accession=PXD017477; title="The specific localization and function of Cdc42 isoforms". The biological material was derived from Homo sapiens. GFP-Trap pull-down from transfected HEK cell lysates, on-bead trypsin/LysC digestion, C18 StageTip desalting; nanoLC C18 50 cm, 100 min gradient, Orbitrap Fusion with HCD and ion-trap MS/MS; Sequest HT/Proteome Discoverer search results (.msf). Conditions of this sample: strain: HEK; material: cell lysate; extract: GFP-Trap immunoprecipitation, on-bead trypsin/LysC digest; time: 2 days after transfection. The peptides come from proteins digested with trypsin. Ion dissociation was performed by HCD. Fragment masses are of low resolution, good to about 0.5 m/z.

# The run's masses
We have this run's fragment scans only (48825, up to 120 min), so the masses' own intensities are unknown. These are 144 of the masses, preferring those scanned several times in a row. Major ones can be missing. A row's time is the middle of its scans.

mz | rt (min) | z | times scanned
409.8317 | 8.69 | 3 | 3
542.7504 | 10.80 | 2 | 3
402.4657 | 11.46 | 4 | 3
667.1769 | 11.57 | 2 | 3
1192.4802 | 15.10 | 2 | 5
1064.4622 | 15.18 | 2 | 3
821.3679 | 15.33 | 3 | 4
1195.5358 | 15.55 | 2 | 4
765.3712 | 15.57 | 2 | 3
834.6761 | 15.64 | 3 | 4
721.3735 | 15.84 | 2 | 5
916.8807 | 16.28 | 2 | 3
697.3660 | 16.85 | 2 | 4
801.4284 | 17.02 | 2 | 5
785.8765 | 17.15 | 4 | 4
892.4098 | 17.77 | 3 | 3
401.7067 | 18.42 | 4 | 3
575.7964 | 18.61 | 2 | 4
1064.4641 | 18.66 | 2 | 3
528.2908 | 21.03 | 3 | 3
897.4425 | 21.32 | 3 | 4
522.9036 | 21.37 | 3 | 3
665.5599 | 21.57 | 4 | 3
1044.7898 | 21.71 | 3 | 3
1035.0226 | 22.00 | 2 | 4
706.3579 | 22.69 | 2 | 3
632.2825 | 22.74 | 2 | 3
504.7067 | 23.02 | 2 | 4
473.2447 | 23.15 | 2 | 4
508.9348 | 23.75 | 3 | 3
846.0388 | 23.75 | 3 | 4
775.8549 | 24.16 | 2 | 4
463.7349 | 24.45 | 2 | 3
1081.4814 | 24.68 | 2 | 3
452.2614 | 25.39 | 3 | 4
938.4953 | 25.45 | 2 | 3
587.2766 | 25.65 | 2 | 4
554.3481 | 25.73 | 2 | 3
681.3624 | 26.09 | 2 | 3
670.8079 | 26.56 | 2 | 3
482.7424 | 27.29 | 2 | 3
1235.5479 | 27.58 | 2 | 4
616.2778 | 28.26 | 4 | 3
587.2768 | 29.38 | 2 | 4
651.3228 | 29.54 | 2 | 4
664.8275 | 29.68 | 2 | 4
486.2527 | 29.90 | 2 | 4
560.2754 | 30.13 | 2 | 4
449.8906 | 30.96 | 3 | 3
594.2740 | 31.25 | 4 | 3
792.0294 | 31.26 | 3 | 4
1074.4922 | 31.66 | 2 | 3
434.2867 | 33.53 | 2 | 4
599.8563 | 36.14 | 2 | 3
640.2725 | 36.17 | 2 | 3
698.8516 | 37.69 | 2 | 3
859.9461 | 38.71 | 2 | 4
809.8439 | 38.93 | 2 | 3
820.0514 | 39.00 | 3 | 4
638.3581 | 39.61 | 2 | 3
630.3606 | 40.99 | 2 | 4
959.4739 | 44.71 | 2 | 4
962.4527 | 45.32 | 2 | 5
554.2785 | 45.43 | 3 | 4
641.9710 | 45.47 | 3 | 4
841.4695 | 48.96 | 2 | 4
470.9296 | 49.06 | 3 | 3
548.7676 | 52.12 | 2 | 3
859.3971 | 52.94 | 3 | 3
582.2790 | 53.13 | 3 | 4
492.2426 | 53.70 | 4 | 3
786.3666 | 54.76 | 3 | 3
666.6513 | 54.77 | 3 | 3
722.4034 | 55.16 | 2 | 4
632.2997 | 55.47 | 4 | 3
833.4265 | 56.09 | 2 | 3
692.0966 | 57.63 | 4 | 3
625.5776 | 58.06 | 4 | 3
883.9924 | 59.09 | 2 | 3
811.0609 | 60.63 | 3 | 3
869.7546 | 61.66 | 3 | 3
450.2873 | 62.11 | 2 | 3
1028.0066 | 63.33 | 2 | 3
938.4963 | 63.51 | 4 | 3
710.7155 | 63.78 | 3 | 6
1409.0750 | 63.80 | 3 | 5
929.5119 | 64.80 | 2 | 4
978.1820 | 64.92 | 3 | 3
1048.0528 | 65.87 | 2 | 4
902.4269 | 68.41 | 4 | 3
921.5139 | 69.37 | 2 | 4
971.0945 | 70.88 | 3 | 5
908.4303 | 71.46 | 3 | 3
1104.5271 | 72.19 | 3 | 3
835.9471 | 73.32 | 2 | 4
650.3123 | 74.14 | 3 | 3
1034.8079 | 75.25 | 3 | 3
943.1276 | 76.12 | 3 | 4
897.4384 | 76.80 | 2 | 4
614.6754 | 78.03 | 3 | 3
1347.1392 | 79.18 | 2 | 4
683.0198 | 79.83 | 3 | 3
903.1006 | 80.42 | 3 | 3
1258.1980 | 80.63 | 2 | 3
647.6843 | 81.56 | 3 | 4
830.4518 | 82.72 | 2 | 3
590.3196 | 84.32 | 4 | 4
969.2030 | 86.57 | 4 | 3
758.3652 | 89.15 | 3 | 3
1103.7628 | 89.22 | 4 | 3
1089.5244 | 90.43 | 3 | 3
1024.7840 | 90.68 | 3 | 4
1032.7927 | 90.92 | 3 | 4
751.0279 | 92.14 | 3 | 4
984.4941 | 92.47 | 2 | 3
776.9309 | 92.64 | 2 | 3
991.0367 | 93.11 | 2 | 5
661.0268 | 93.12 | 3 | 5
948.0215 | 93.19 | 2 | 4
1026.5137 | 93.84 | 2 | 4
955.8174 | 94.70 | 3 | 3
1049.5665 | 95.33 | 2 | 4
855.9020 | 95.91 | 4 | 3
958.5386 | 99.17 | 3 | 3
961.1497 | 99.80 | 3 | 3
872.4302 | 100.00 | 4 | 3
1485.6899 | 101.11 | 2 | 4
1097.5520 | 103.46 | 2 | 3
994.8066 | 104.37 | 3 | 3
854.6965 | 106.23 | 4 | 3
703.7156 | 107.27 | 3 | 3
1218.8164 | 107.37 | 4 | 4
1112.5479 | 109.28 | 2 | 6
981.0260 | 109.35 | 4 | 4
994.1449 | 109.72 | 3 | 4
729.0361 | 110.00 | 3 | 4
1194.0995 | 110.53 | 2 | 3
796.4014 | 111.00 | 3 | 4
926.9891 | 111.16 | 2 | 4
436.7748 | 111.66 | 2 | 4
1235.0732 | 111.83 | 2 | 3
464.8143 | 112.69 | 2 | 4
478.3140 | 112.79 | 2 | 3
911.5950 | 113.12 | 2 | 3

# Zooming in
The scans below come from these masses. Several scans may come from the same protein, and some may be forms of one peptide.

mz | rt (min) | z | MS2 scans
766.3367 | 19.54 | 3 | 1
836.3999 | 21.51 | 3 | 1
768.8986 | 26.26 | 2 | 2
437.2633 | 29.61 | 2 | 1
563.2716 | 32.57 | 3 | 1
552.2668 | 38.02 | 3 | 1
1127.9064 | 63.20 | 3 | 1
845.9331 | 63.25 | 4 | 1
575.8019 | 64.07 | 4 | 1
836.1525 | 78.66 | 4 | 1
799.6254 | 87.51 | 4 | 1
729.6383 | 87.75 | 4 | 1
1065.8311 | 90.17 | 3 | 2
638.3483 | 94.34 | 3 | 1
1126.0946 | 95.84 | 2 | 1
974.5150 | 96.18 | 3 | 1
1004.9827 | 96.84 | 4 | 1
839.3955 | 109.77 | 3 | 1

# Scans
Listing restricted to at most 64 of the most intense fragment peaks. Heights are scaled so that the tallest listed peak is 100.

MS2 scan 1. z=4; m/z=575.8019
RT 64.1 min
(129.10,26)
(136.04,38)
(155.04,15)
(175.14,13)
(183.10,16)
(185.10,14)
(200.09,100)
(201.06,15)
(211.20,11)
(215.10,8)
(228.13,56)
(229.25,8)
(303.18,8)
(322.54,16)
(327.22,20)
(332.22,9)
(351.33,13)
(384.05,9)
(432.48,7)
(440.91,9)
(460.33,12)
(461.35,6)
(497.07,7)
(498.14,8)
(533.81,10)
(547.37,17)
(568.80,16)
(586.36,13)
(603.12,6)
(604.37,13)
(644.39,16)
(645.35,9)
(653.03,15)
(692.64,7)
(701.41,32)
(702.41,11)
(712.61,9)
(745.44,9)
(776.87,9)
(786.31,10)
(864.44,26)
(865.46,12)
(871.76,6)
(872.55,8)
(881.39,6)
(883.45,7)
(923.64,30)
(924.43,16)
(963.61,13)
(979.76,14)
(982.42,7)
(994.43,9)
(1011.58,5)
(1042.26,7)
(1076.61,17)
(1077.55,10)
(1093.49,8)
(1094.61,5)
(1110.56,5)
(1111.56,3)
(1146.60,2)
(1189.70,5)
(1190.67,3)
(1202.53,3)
Assignment: NLVQCGDFPHLLVYGPSGAGKK
Conf.: 0.90
Runners-up: n/a
Ion assignments:
129.10,y1-H2O
136.04,imm(Y)
200.09,a2
211.20,b2-NH3
228.13,b2
327.22,b3
332.22,y3
351.33,y8^2
460.33,y5
547.37,y6
586.36,y12-H2O^2
644.39,y7
701.41,y8
702.41,y8 iso1
712.61,y14^2
786.31,y15^2
864.44,y9
865.46,y9 iso1
923.64,y18^2
963.61,y10
1076.61,y11
1111.56,b10
1189.70,y12
1190.67,y12 iso1

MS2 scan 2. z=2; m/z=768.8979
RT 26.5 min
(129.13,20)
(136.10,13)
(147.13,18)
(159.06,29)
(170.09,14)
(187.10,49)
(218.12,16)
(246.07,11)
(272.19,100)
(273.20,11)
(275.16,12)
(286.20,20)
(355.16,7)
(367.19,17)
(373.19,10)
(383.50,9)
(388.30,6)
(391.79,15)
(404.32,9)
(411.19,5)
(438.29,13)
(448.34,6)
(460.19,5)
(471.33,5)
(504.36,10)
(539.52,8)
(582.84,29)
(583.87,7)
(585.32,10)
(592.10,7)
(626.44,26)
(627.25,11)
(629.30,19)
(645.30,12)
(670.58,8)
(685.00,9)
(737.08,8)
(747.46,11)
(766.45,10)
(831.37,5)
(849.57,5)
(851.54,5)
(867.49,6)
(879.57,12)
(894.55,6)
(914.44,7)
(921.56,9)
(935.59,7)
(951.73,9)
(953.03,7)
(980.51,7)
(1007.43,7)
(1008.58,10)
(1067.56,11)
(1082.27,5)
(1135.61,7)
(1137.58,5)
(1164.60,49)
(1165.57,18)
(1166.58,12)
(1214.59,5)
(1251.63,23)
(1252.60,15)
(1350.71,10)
Assignment: VSVSTQAGHRHETK
Conf.: 0.99
Runners-up: n/a
Ion assignments:
129.13,y1-H2O
147.13,y1
159.06,a2
170.09,b2-NH3
187.10,b2
286.20,b3
355.16,b4-H2O
373.19,b4
582.84,y10^2
585.32,b6-NH3
626.44,y11^2
645.30,b12^2 or a7
849.57,b9-H2O
867.49,b9
935.59,y8
1164.60,y10
1165.57,y10 iso1
1251.63,y11
1252.60,y11 iso1
1350.71,y12

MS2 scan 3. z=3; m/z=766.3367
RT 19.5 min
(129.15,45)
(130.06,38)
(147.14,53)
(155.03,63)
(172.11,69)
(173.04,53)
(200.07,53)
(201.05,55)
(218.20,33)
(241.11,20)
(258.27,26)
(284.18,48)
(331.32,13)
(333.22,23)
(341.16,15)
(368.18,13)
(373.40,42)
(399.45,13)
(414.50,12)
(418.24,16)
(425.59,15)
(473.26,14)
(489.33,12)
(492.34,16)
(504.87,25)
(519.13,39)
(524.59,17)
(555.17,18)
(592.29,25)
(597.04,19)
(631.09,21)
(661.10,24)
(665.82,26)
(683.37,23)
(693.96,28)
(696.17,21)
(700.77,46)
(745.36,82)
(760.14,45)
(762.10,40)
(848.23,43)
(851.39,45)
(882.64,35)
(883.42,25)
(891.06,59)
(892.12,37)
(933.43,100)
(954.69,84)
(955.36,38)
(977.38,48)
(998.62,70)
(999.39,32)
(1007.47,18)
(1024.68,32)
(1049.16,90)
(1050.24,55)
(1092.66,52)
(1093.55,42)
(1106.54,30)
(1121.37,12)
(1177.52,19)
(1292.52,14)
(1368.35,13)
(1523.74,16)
Assignment: LSTSQDAACKDAEECPETAEAK
Conf.: 0.90
Runners-up: n/a
Ion assignments:
129.15,y1-H2O
147.14,y1
200.07,y2-H2O
201.05,b2
218.20,y2
284.18,b3-H2O
373.40,y7^2
418.24,y4
489.33,y9^2 or a5
519.13,y5
661.10,b13^2
745.36,y7
762.10,y14^2
848.23,y8
891.06,y17^2
954.69,y18^2
977.38,y9
998.62,y19^2
1049.16,y20^2
1092.66,y21^2
1106.54,y10
1177.52,y11
1292.52,y12
1523.74,y14

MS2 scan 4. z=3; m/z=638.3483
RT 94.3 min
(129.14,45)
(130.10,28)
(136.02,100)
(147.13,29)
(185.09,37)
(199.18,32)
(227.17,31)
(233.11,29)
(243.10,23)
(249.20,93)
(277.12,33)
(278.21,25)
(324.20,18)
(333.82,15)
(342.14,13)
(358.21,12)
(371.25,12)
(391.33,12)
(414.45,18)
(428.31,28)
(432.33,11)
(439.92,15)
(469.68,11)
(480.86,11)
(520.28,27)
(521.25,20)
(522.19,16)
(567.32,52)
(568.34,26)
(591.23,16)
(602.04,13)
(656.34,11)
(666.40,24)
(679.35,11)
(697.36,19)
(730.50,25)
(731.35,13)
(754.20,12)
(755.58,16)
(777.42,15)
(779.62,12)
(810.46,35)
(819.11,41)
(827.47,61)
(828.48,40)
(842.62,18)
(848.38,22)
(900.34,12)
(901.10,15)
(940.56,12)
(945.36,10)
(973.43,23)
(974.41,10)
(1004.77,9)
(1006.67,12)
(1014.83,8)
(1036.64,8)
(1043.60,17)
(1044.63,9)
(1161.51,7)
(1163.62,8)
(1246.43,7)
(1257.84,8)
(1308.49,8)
Assignment: LYELLTHCIPPEIIMK
Conf.: 0.90
Runners-up: n/a
Ion assignments:
129.14,y1-H2O
136.02,imm(Y)
147.13,y1
249.20,a2
277.12,b2
278.21,y2
391.33,y3
414.45,y7^2
591.23,y10^2
730.50,y6
731.35,y6 iso1
819.11,y14^2
827.47,y7
828.48,y7 iso1
900.34,y15^2
940.56,y8
973.43,b8
974.41,b8 iso1
1043.60,y9
1044.63,y9 iso1
1163.62,y10-NH3

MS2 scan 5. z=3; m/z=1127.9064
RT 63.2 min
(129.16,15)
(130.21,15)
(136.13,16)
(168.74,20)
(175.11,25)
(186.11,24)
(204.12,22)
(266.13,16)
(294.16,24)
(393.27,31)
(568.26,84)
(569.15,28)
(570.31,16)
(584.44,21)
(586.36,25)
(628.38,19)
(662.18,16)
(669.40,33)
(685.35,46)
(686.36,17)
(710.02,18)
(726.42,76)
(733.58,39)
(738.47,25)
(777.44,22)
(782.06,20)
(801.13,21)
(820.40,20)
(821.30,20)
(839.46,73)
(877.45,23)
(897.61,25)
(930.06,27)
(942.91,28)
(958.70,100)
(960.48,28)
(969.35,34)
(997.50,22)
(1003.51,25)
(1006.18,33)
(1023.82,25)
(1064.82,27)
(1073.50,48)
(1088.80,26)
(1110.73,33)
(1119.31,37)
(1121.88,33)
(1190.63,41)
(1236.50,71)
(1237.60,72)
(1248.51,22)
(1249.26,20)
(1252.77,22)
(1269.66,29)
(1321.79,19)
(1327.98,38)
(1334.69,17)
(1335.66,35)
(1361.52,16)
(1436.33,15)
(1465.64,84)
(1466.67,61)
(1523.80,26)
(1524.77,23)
Assignment: LHYVHSTPGGSGSANPPVVSTVYAYIGTPPAQR isolated at M+1
Conf.: 0.65
Runners-up: LHYVHSTPGGSGSAN[Deamidated]PPVVSTVYAYIGTPPAQR (0.25)
The 1 Da shift has two readings: isotope or deamidation.
Ion assignments (first sequence):
136.13,imm(Y)
175.11,y1
568.26,y5
569.15,y5 iso1
669.40,y6
726.42,y7
733.58,b15^2
782.06,b16^2
820.40,b7-H2O
839.46,y8
958.70,y18^2
1003.51,b30^3
1023.82,b21^2
1073.50,y10
1121.88,precursor-H2O^3
1236.50,y11
1327.98,b26^2
1335.66,y12
1465.64,b15
1466.67,b15 iso1
1523.80,y14
1524.77,y14 iso1

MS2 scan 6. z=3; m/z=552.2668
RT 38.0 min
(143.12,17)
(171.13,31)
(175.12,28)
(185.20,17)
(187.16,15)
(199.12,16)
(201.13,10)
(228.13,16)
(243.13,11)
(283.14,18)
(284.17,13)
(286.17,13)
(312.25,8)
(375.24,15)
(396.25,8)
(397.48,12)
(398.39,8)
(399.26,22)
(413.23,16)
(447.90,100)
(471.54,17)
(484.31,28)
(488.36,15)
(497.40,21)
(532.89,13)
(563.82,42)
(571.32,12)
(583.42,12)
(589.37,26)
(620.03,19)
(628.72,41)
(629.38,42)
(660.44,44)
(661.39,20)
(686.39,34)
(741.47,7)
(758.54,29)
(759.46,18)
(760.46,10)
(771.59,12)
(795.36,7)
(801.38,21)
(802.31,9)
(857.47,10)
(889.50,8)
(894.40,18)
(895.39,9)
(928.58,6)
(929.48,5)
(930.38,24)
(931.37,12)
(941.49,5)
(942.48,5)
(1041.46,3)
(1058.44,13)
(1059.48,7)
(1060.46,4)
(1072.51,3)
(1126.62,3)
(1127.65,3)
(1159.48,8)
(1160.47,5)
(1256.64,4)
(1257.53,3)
Assignment: LGLDPTQEDCVATHR
Conf.: 0.90
Runners-up: n/a
Ion assignments:
143.12,a2
171.13,b2
175.12,y1
312.25,y2
396.25,y3-NH3
399.26,b4
413.23,y3
484.31,y4
571.32,y10-H2O^2
583.42,y5
620.03,y11-H2O^2
628.72,y11^2
686.39,y6
771.59,y14^2
801.38,y7
802.31,y7 iso1
930.38,y8
931.37,y8 iso1
941.49,a9
1041.46,y9-NH3
1058.44,y9
1059.48,y9 iso1
1072.51,b10
1159.48,y10
1160.47,y10 iso1
1256.64,y11
1257.53,y11 iso1

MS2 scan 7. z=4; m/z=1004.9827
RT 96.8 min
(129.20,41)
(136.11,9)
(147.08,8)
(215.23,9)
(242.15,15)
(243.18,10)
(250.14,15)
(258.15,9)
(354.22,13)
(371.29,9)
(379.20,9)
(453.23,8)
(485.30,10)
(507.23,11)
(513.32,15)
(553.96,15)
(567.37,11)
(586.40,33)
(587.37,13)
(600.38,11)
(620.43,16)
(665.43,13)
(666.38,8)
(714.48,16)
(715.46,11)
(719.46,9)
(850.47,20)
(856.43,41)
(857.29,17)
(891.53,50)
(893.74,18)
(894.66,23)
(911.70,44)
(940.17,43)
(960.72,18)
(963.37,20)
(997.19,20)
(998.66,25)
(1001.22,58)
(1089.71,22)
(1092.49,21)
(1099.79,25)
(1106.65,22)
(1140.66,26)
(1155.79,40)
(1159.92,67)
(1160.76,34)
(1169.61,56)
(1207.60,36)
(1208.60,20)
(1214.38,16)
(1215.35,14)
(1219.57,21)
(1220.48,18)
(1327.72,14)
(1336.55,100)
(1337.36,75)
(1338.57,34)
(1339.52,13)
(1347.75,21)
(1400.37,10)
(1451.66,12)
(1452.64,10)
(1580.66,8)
Assignment: FDLHSSSHIDTLLEREDVTLKELMDEEDVLQECK
Conf.: 0.90
Runners-up: n/a
Ion assignments:
129.20,y1-H2O
147.08,y1
250.14,y2
379.20,y3
485.30,a4
507.23,y4
513.32,b4
600.38,b5
620.43,y5
719.46,y6
856.43,b22^3
911.70,y15^2 or b8
963.37,y8
998.66,b17^2 or y25^3
1089.71,b19-H2O^2
1092.49,y9
1207.60,y10
1208.60,y10 iso1
1219.57,b21^2
1451.66,y12
1452.64,y12 iso1
1580.66,y13

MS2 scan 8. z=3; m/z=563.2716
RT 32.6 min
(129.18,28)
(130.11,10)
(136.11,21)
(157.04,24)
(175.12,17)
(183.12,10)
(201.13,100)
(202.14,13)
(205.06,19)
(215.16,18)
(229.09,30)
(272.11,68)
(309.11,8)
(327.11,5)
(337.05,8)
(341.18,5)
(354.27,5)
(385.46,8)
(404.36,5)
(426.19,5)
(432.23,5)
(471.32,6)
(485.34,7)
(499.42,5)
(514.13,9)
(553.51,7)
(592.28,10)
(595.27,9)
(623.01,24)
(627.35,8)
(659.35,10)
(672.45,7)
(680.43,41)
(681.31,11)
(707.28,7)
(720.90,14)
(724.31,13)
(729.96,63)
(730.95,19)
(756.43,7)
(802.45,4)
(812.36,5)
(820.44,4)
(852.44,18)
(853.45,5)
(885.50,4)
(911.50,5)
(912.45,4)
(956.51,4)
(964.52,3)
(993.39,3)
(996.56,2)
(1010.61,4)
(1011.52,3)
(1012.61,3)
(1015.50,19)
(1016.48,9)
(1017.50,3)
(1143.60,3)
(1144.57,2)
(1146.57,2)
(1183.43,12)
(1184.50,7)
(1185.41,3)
Assignment: DLVDTQYKEYQER isolated at M+1
Conf.: 0.99
Runners-up: n/a
Ion assignments:
136.11,imm(Y)
157.04,y1-H2O
175.12,y1
201.13,a2
229.09,b2
337.05,b6^2
432.23,y3
595.27,y4
623.01,y9^2
672.45,b6
680.43,y10^2
707.28,y5-NH3
720.90,y11-H2O^2
724.31,y5
729.96,y11^2
852.44,y6
853.45,y6 iso1
1015.50,y7
1016.48,y7 iso1
1143.60,y8
1144.57,y8 iso1

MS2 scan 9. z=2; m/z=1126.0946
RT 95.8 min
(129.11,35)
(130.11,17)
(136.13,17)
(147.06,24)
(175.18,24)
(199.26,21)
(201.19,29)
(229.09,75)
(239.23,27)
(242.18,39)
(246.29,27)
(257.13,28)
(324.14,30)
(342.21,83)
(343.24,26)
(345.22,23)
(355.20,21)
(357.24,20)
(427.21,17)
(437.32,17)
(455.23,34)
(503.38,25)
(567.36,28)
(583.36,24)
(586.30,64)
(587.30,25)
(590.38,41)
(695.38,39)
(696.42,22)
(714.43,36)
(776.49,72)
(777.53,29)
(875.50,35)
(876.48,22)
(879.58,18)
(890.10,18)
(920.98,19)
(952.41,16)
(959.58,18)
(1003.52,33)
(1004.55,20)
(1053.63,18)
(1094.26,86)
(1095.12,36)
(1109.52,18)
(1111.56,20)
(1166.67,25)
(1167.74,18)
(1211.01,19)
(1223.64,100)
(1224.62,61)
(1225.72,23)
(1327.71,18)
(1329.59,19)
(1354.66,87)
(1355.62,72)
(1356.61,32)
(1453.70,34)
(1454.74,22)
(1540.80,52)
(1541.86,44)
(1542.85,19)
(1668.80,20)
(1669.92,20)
Assignment: EVLLQQSVMGYQVWSSAVVK
Conf.: 0.99
Runners-up: n/a
Ion assignments:
129.11,y1-H2O
136.13,imm(Y)
147.06,y1
201.19,a2
229.09,b2
246.29,y2
324.14,b3-H2O
342.21,b3
345.22,y3
427.21,a4
437.32,b4-H2O
455.23,b4
503.38,y5
583.36,b5
590.38,y6
776.49,y7
777.53,y7 iso1
875.50,y8
876.48,y8 iso1
879.58,b8-H2O
890.10,y16-H2O^2
1003.52,y9
1004.55,y9 iso1
1166.67,y10
1167.74,y10 iso1
1223.64,y11
1224.62,y11 iso1
1354.66,y12
1355.62,y12 iso1
1453.70,y13
1454.74,y13 iso1
1540.80,y14
1541.86,y14 iso1
1668.80,y15
1669.92,y15 iso1

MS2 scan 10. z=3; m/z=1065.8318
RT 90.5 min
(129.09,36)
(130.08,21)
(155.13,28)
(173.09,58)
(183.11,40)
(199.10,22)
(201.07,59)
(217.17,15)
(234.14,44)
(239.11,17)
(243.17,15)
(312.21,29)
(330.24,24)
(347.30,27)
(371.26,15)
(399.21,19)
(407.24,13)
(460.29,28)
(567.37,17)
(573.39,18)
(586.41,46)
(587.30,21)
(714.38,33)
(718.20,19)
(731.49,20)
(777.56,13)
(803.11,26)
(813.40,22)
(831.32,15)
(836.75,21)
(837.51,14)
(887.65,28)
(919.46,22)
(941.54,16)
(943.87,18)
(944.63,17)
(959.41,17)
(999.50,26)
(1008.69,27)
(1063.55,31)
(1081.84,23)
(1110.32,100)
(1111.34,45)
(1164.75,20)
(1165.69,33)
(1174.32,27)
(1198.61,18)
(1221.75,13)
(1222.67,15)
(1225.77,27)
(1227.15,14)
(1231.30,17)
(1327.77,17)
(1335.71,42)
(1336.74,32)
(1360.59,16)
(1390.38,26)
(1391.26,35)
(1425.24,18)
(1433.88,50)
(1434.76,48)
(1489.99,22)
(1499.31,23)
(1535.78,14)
Assignment: not identified

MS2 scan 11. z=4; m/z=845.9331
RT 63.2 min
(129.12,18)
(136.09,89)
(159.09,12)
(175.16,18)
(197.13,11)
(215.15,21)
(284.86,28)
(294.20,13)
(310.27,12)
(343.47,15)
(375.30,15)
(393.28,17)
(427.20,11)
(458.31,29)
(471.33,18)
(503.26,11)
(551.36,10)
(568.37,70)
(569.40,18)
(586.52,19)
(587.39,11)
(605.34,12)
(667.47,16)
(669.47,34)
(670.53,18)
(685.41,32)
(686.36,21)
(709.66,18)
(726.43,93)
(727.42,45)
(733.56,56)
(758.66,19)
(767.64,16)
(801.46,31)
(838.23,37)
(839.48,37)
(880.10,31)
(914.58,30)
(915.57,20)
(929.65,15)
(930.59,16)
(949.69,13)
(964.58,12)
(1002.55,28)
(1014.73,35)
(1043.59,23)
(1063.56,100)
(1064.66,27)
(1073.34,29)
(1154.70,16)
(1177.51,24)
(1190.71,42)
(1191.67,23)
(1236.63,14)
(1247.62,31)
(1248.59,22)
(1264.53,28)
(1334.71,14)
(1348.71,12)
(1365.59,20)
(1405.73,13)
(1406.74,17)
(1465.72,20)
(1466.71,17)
Assignment: LHYVHSTPGGSGSANPPVVSTVYAYIGTPPAQR
Conf.: 0.90
Runners-up: n/a
Ion assignments:
136.09,imm(Y)
175.16,y1
284.86,y5^2
471.33,y4
551.36,y5-NH3
568.37,y5
569.40,y5 iso1
669.47,y6
670.53,y6 iso1
726.43,y7
727.42,y7 iso1
733.56,b15^2
839.48,y8
880.10,b18^2
929.65,b19^2
949.69,y18-H2O^2
1002.55,y9
1014.73,b21-H2O^2
1073.34,b22^2
1154.70,b23^2
1236.63,y11
1465.72,b15
1466.71,b15 iso1

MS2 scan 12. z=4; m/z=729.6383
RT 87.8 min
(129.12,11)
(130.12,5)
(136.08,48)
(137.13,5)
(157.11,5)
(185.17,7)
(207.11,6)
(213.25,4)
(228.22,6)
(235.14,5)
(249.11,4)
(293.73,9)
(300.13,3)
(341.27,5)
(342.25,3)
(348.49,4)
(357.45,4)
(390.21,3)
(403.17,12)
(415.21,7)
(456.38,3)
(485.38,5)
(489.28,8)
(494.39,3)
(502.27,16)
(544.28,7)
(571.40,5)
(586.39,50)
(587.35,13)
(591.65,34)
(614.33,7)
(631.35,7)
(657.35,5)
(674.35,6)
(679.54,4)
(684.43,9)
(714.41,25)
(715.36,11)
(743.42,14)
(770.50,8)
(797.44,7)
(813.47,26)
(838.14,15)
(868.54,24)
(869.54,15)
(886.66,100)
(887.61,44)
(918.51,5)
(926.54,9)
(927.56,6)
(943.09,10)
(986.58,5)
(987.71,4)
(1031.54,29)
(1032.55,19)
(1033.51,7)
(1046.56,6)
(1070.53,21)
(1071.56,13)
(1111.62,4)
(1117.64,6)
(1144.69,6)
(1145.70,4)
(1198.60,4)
Assignment: VKLDDLLAYLPSDDSSLPKDVSPTQAK
Conf.: 0.99
Runners-up: n/a
Ion assignments:
129.12,y1-H2O
136.08,imm(Y)
228.22,b2
341.27,b3
456.38,b4
544.28,y5
571.40,b5
591.65,y17^3
614.33,y6-NH3
631.35,y6
679.54,y13^2
684.43,b6
797.44,b7
838.14,y16^2
868.54,b8
869.54,b8 iso1
886.66,y17^2
943.09,y18^2
1031.54,b9
1032.55,b9 iso1
1070.53,y10
1071.56,y10 iso1
1144.69,b10
1145.70,b10 iso1

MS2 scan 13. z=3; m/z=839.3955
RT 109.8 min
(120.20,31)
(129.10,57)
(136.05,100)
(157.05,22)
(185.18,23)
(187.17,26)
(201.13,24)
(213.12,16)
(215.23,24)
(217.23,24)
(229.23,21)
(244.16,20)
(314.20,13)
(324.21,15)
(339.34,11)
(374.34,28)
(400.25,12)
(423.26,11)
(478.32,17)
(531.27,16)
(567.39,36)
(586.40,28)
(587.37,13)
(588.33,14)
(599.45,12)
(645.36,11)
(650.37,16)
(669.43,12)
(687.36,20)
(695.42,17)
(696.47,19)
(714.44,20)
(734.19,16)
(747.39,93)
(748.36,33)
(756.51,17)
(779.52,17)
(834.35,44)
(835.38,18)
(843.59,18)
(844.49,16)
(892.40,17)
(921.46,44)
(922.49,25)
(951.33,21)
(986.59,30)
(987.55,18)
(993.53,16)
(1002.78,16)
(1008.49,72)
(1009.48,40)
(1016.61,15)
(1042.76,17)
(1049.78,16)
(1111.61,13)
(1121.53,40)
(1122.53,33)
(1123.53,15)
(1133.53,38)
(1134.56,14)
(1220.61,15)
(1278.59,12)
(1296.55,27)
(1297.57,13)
Assignment: SESGGLGVSMVEYVLSSSPGDSCLR
Conf.: 0.90
Runners-up: n/a
Ion assignments:
136.05,imm(Y)
217.23,b2
400.25,b5-H2O
478.32,y4
531.27,b6
567.39,b12^2
588.33,b7
650.37,y6
669.43,b8-H2O
687.36,b8
747.39,y7
748.36,y7 iso1
834.35,y8
835.38,y8 iso1
921.46,y9
922.49,y9 iso1
993.53,y19^2
1008.49,y10
1009.48,y10 iso1
1121.53,y11
1122.53,y11 iso1
1133.53,b12
1134.56,b12 iso1
1220.61,y12
1278.59,b13-H2O
1296.55,b13
1297.57,b13 iso1

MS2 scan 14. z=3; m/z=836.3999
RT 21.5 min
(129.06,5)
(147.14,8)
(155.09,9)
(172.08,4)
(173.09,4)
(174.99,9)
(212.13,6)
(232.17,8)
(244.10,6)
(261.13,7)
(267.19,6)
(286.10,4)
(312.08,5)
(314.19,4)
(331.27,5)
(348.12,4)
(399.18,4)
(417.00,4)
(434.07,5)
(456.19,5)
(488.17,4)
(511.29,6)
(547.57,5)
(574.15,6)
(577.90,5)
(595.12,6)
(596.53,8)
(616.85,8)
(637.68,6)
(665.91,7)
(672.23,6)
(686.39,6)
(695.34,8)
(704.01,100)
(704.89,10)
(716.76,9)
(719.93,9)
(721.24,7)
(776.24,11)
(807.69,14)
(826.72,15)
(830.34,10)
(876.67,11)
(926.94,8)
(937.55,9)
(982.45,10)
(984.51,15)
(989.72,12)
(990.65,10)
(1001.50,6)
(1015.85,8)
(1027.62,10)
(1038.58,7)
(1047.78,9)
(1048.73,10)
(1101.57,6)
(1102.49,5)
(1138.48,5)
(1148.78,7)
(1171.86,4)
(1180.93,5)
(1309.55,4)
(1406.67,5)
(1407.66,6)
Assignment: NPNQSSQVMDPPTARPTEPESPK
Conf.: 0.90
Runners-up: n/a
Ion assignments:
129.06,y1-H2O
147.14,y1
212.13,b2
244.10,y2
314.19,y3-NH3
331.27,y3
686.39,y6
704.01,y13^2
826.72,y15^2
830.34,precursor-H2O^3
876.67,y16^2
1027.62,y19^2
1101.57,b10
1102.49,b10 iso1
1148.78,y21^2
1309.55,y12
1406.67,y13

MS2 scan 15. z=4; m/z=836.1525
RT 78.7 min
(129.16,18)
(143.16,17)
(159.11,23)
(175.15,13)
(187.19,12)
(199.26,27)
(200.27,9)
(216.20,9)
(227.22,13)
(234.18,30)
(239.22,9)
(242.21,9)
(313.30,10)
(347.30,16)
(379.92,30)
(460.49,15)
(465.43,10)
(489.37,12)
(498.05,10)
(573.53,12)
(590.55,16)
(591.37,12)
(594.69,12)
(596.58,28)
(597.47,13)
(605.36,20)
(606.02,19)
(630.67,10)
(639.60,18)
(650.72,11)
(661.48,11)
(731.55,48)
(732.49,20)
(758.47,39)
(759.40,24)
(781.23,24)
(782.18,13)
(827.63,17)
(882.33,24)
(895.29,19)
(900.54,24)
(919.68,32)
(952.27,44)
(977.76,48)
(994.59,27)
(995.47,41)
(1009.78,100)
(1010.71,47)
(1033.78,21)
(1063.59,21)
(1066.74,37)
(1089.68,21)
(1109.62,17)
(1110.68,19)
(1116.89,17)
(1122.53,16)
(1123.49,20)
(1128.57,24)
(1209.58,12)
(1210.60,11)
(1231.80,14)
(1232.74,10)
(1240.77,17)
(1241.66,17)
Assignment: KESESCDCLQGFQLTHSLGGGTGSGMGTLLISK
Conf.: 0.90
Runners-up: n/a
Ion assignments:
129.16,y1-H2O
216.20,y2-H2O
234.18,y2
347.30,y3
460.49,y4 or y9^2
573.53,y5
731.55,y7
732.49,y7 iso1
882.33,b8
919.68,y9
995.47,b9
1063.59,y11
1089.68,b21^2
1123.49,b10
1231.80,b25-H2O^2
1240.77,b25^2

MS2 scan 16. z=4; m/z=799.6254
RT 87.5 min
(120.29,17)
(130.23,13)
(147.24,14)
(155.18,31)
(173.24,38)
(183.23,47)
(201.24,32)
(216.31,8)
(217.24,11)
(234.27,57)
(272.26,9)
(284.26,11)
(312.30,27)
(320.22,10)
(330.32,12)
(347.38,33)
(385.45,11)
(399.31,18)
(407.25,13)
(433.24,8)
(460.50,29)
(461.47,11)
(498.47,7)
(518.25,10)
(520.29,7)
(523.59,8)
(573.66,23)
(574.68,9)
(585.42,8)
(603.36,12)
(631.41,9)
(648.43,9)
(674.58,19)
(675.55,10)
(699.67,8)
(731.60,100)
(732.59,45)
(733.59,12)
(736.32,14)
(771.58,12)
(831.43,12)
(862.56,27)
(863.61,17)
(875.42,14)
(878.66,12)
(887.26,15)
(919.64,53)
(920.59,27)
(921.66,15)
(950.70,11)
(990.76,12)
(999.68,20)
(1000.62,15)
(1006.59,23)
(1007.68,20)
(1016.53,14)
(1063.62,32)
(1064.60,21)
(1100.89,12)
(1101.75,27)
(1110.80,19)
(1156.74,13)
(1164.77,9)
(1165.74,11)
Assignment: ESESCD[-18.0106]CLQGFQLTHSLGGGTGSGMGTLLISK
Conf.: 0.10
Runners-up: ESESCDCLQGFQLT[-18.0106]HSLGGGTGSGMGTLLISK (0.05); ESESCDCLQGFQLTHS[-18.0106]LGGGTGSGMGTLLISK (0.05)
Localization is not certain.
Ion assignments (first sequence):
120.29,imm(F)
130.23,y1-NH3
147.24,y1
217.24,b2
234.27,y2
330.32,y3-NH3
347.38,y3
433.24,b4
460.50,y4 or y9^2
518.25,b5-H2O
523.59,y11-H2O^2
573.66,y5
574.68,y5 iso1
674.58,y6
675.55,y6 iso1
731.60,y7
732.59,y7 iso1
736.32,b7
862.56,y8
863.61,y8 iso1
919.64,y9
920.59,y9 iso1
950.70,b18-H2O^2
1006.59,y10
1016.53,b20^2 or b10-H2O
1063.62,y11
1064.60,y11 iso1
1164.77,y12

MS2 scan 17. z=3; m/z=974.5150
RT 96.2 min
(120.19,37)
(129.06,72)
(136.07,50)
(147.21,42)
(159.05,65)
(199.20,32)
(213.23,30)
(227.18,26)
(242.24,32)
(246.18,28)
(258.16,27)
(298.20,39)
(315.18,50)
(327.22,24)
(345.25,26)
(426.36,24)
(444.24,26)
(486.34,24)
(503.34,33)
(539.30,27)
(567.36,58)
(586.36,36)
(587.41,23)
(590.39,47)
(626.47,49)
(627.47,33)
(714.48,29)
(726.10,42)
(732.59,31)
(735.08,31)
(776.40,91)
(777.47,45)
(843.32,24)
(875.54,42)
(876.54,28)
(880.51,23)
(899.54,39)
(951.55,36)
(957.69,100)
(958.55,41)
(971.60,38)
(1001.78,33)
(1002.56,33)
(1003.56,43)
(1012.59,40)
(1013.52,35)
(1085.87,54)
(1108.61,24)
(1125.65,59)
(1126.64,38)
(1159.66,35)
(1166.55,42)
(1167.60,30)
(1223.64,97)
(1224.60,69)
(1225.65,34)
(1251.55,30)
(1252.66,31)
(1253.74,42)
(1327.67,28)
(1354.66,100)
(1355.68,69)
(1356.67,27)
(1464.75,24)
Relative to scan 9, this peptide measures about 670.35 Da heavier. The peaks in common include that scan's y3, y5, y6, y7, y8, y9, y11 and y12. Moved by the same mass: scan 9's b3 to 1012.59 (b8 here), b4 to 1125.65 (b9 here).
Assignment: WQEVKEVLLQQSVMGYQVWSSAVVK
Conf.: 0.99
Runners-up: n/a
Ion assignments:
136.07,imm(Y)
147.21,y1
159.05,imm(W)
246.18,y2
315.18,b2
327.22,y3-H2O
345.25,y3
444.24,b3
486.34,y5-NH3
503.34,y5
590.39,y6
735.08,b12^2
776.40,y7
777.47,y7 iso1
875.54,y8
876.54,y8 iso1
1003.56,y9
1012.59,b8
1108.61,b9-NH3
1125.65,b9
1126.64,b9 iso1
1166.55,y10 or b19^2
1223.64,y11
1224.60,y11 iso1
1253.74,b10 or b21^2
1354.66,y12
1355.68,y12 iso1

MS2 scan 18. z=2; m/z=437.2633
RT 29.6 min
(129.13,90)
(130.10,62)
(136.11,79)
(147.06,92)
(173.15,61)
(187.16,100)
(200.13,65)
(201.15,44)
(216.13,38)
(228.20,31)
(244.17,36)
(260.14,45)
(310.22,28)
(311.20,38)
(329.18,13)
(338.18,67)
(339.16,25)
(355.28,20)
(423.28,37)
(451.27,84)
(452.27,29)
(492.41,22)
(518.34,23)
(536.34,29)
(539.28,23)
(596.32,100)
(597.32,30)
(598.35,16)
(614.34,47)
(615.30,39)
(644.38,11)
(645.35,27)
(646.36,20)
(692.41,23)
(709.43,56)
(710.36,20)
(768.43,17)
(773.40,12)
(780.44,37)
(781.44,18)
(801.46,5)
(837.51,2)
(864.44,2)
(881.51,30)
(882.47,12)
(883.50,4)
Assignment: HSLLYLK
Conf.: 0.95
Runners-up: n/a
Ion assignments:
129.13,y1-H2O
136.11,imm(Y)
147.06,y1
260.14,y2
310.22,a3
338.18,b3
423.28,y3
451.27,b4
452.27,b4 iso1
518.34,y4-H2O
536.34,y4
596.32,b5-H2O
597.32,b5-H2O iso1
614.34,b5
709.43,b6-H2O
710.36,b6-H2O iso1

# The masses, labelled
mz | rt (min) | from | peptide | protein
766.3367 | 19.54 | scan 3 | LSTSQDAACKDAEECPETAEAK | PPP6R3
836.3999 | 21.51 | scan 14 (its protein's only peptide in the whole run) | NPNQSSQVMDPPTARPTEPESPK | TNIP1 (rests on one peptide)
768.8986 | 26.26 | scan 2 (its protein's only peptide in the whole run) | VSVSTQAGHRHETK | SYT8 (rests on one peptide)
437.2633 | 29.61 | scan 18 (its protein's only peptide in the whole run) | HSLLYLK | AATK (rests on one peptide)
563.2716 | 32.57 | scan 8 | DLVDTQYKEYQER isolated at M+1 | WDFY3
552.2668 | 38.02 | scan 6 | LGLDPTQEDCVATHR | HK2
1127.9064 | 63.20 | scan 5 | LHYVHSTPGGSGSANPPVVSTVYAYIGTPPAQR isolated at M+1 (uncertain) | WDFY3
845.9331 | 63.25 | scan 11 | LHYVHSTPGGSGSANPPVVSTVYAYIGTPPAQR | WDFY3
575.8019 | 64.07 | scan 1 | NLVQCGDFPHLLVYGPSGAGKK | RFC3
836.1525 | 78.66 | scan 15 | KESESCDCLQGFQLTHSLGGGTGSGMGTLLISK | TUBB2A (or a close relative)
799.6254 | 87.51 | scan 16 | ESESCD[-18.0106]CLQGFQLTHSLGGGTGSGMGTLLISK (only a guess) | TUBB2A (or a close relative), if the peptide is right
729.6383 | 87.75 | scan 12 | VKLDDLLAYLPSDDSSLPKDVSPTQAK | COG1
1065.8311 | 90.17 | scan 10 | unassigned | -
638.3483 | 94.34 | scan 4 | LYELLTHCIPPEIIMK | RFC3
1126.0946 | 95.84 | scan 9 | EVLLQQSVMGYQVWSSAVVK | COG1
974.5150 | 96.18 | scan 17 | WQEVKEVLLQQSVMGYQVWSSAVVK | COG1
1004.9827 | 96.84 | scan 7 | FDLHSSSHIDTLLEREDVTLKELMDEEDVLQECK | PPP6R3
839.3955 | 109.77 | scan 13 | SESGGLGVSMVEYVLSSSPGDSCLR | PUM1

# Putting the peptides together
- Scans 1 and 4: 2 peptides of Replication factor C subunit 3 (RFC3, P40938). These scans cover residues 28-49 and 278-293 of its 356 residues.
- Scans 3 and 7: 2 peptides of Serine/threonine-protein phosphatase 6 regulatory subunit 3 (PPP6R3, Q5H9R7). These scans cover residues 5-38 and 822-843 of its 873 residues.
- Scans 5, 8 and 11: 2 peptides of WD repeat and FYVE domain-containing protein 3 (WDFY3, Q8IZQ1). These scans cover residues 1224-1256 and 2320-2332 of its 3526 residues.
- Scans 9, 12 and 17: 3 peptides of Conserved oligomeric Golgi complex subunit 1 (COG1, Q8WTW3). These scans cover residues 527-553 and 667-691 of its 980 residues.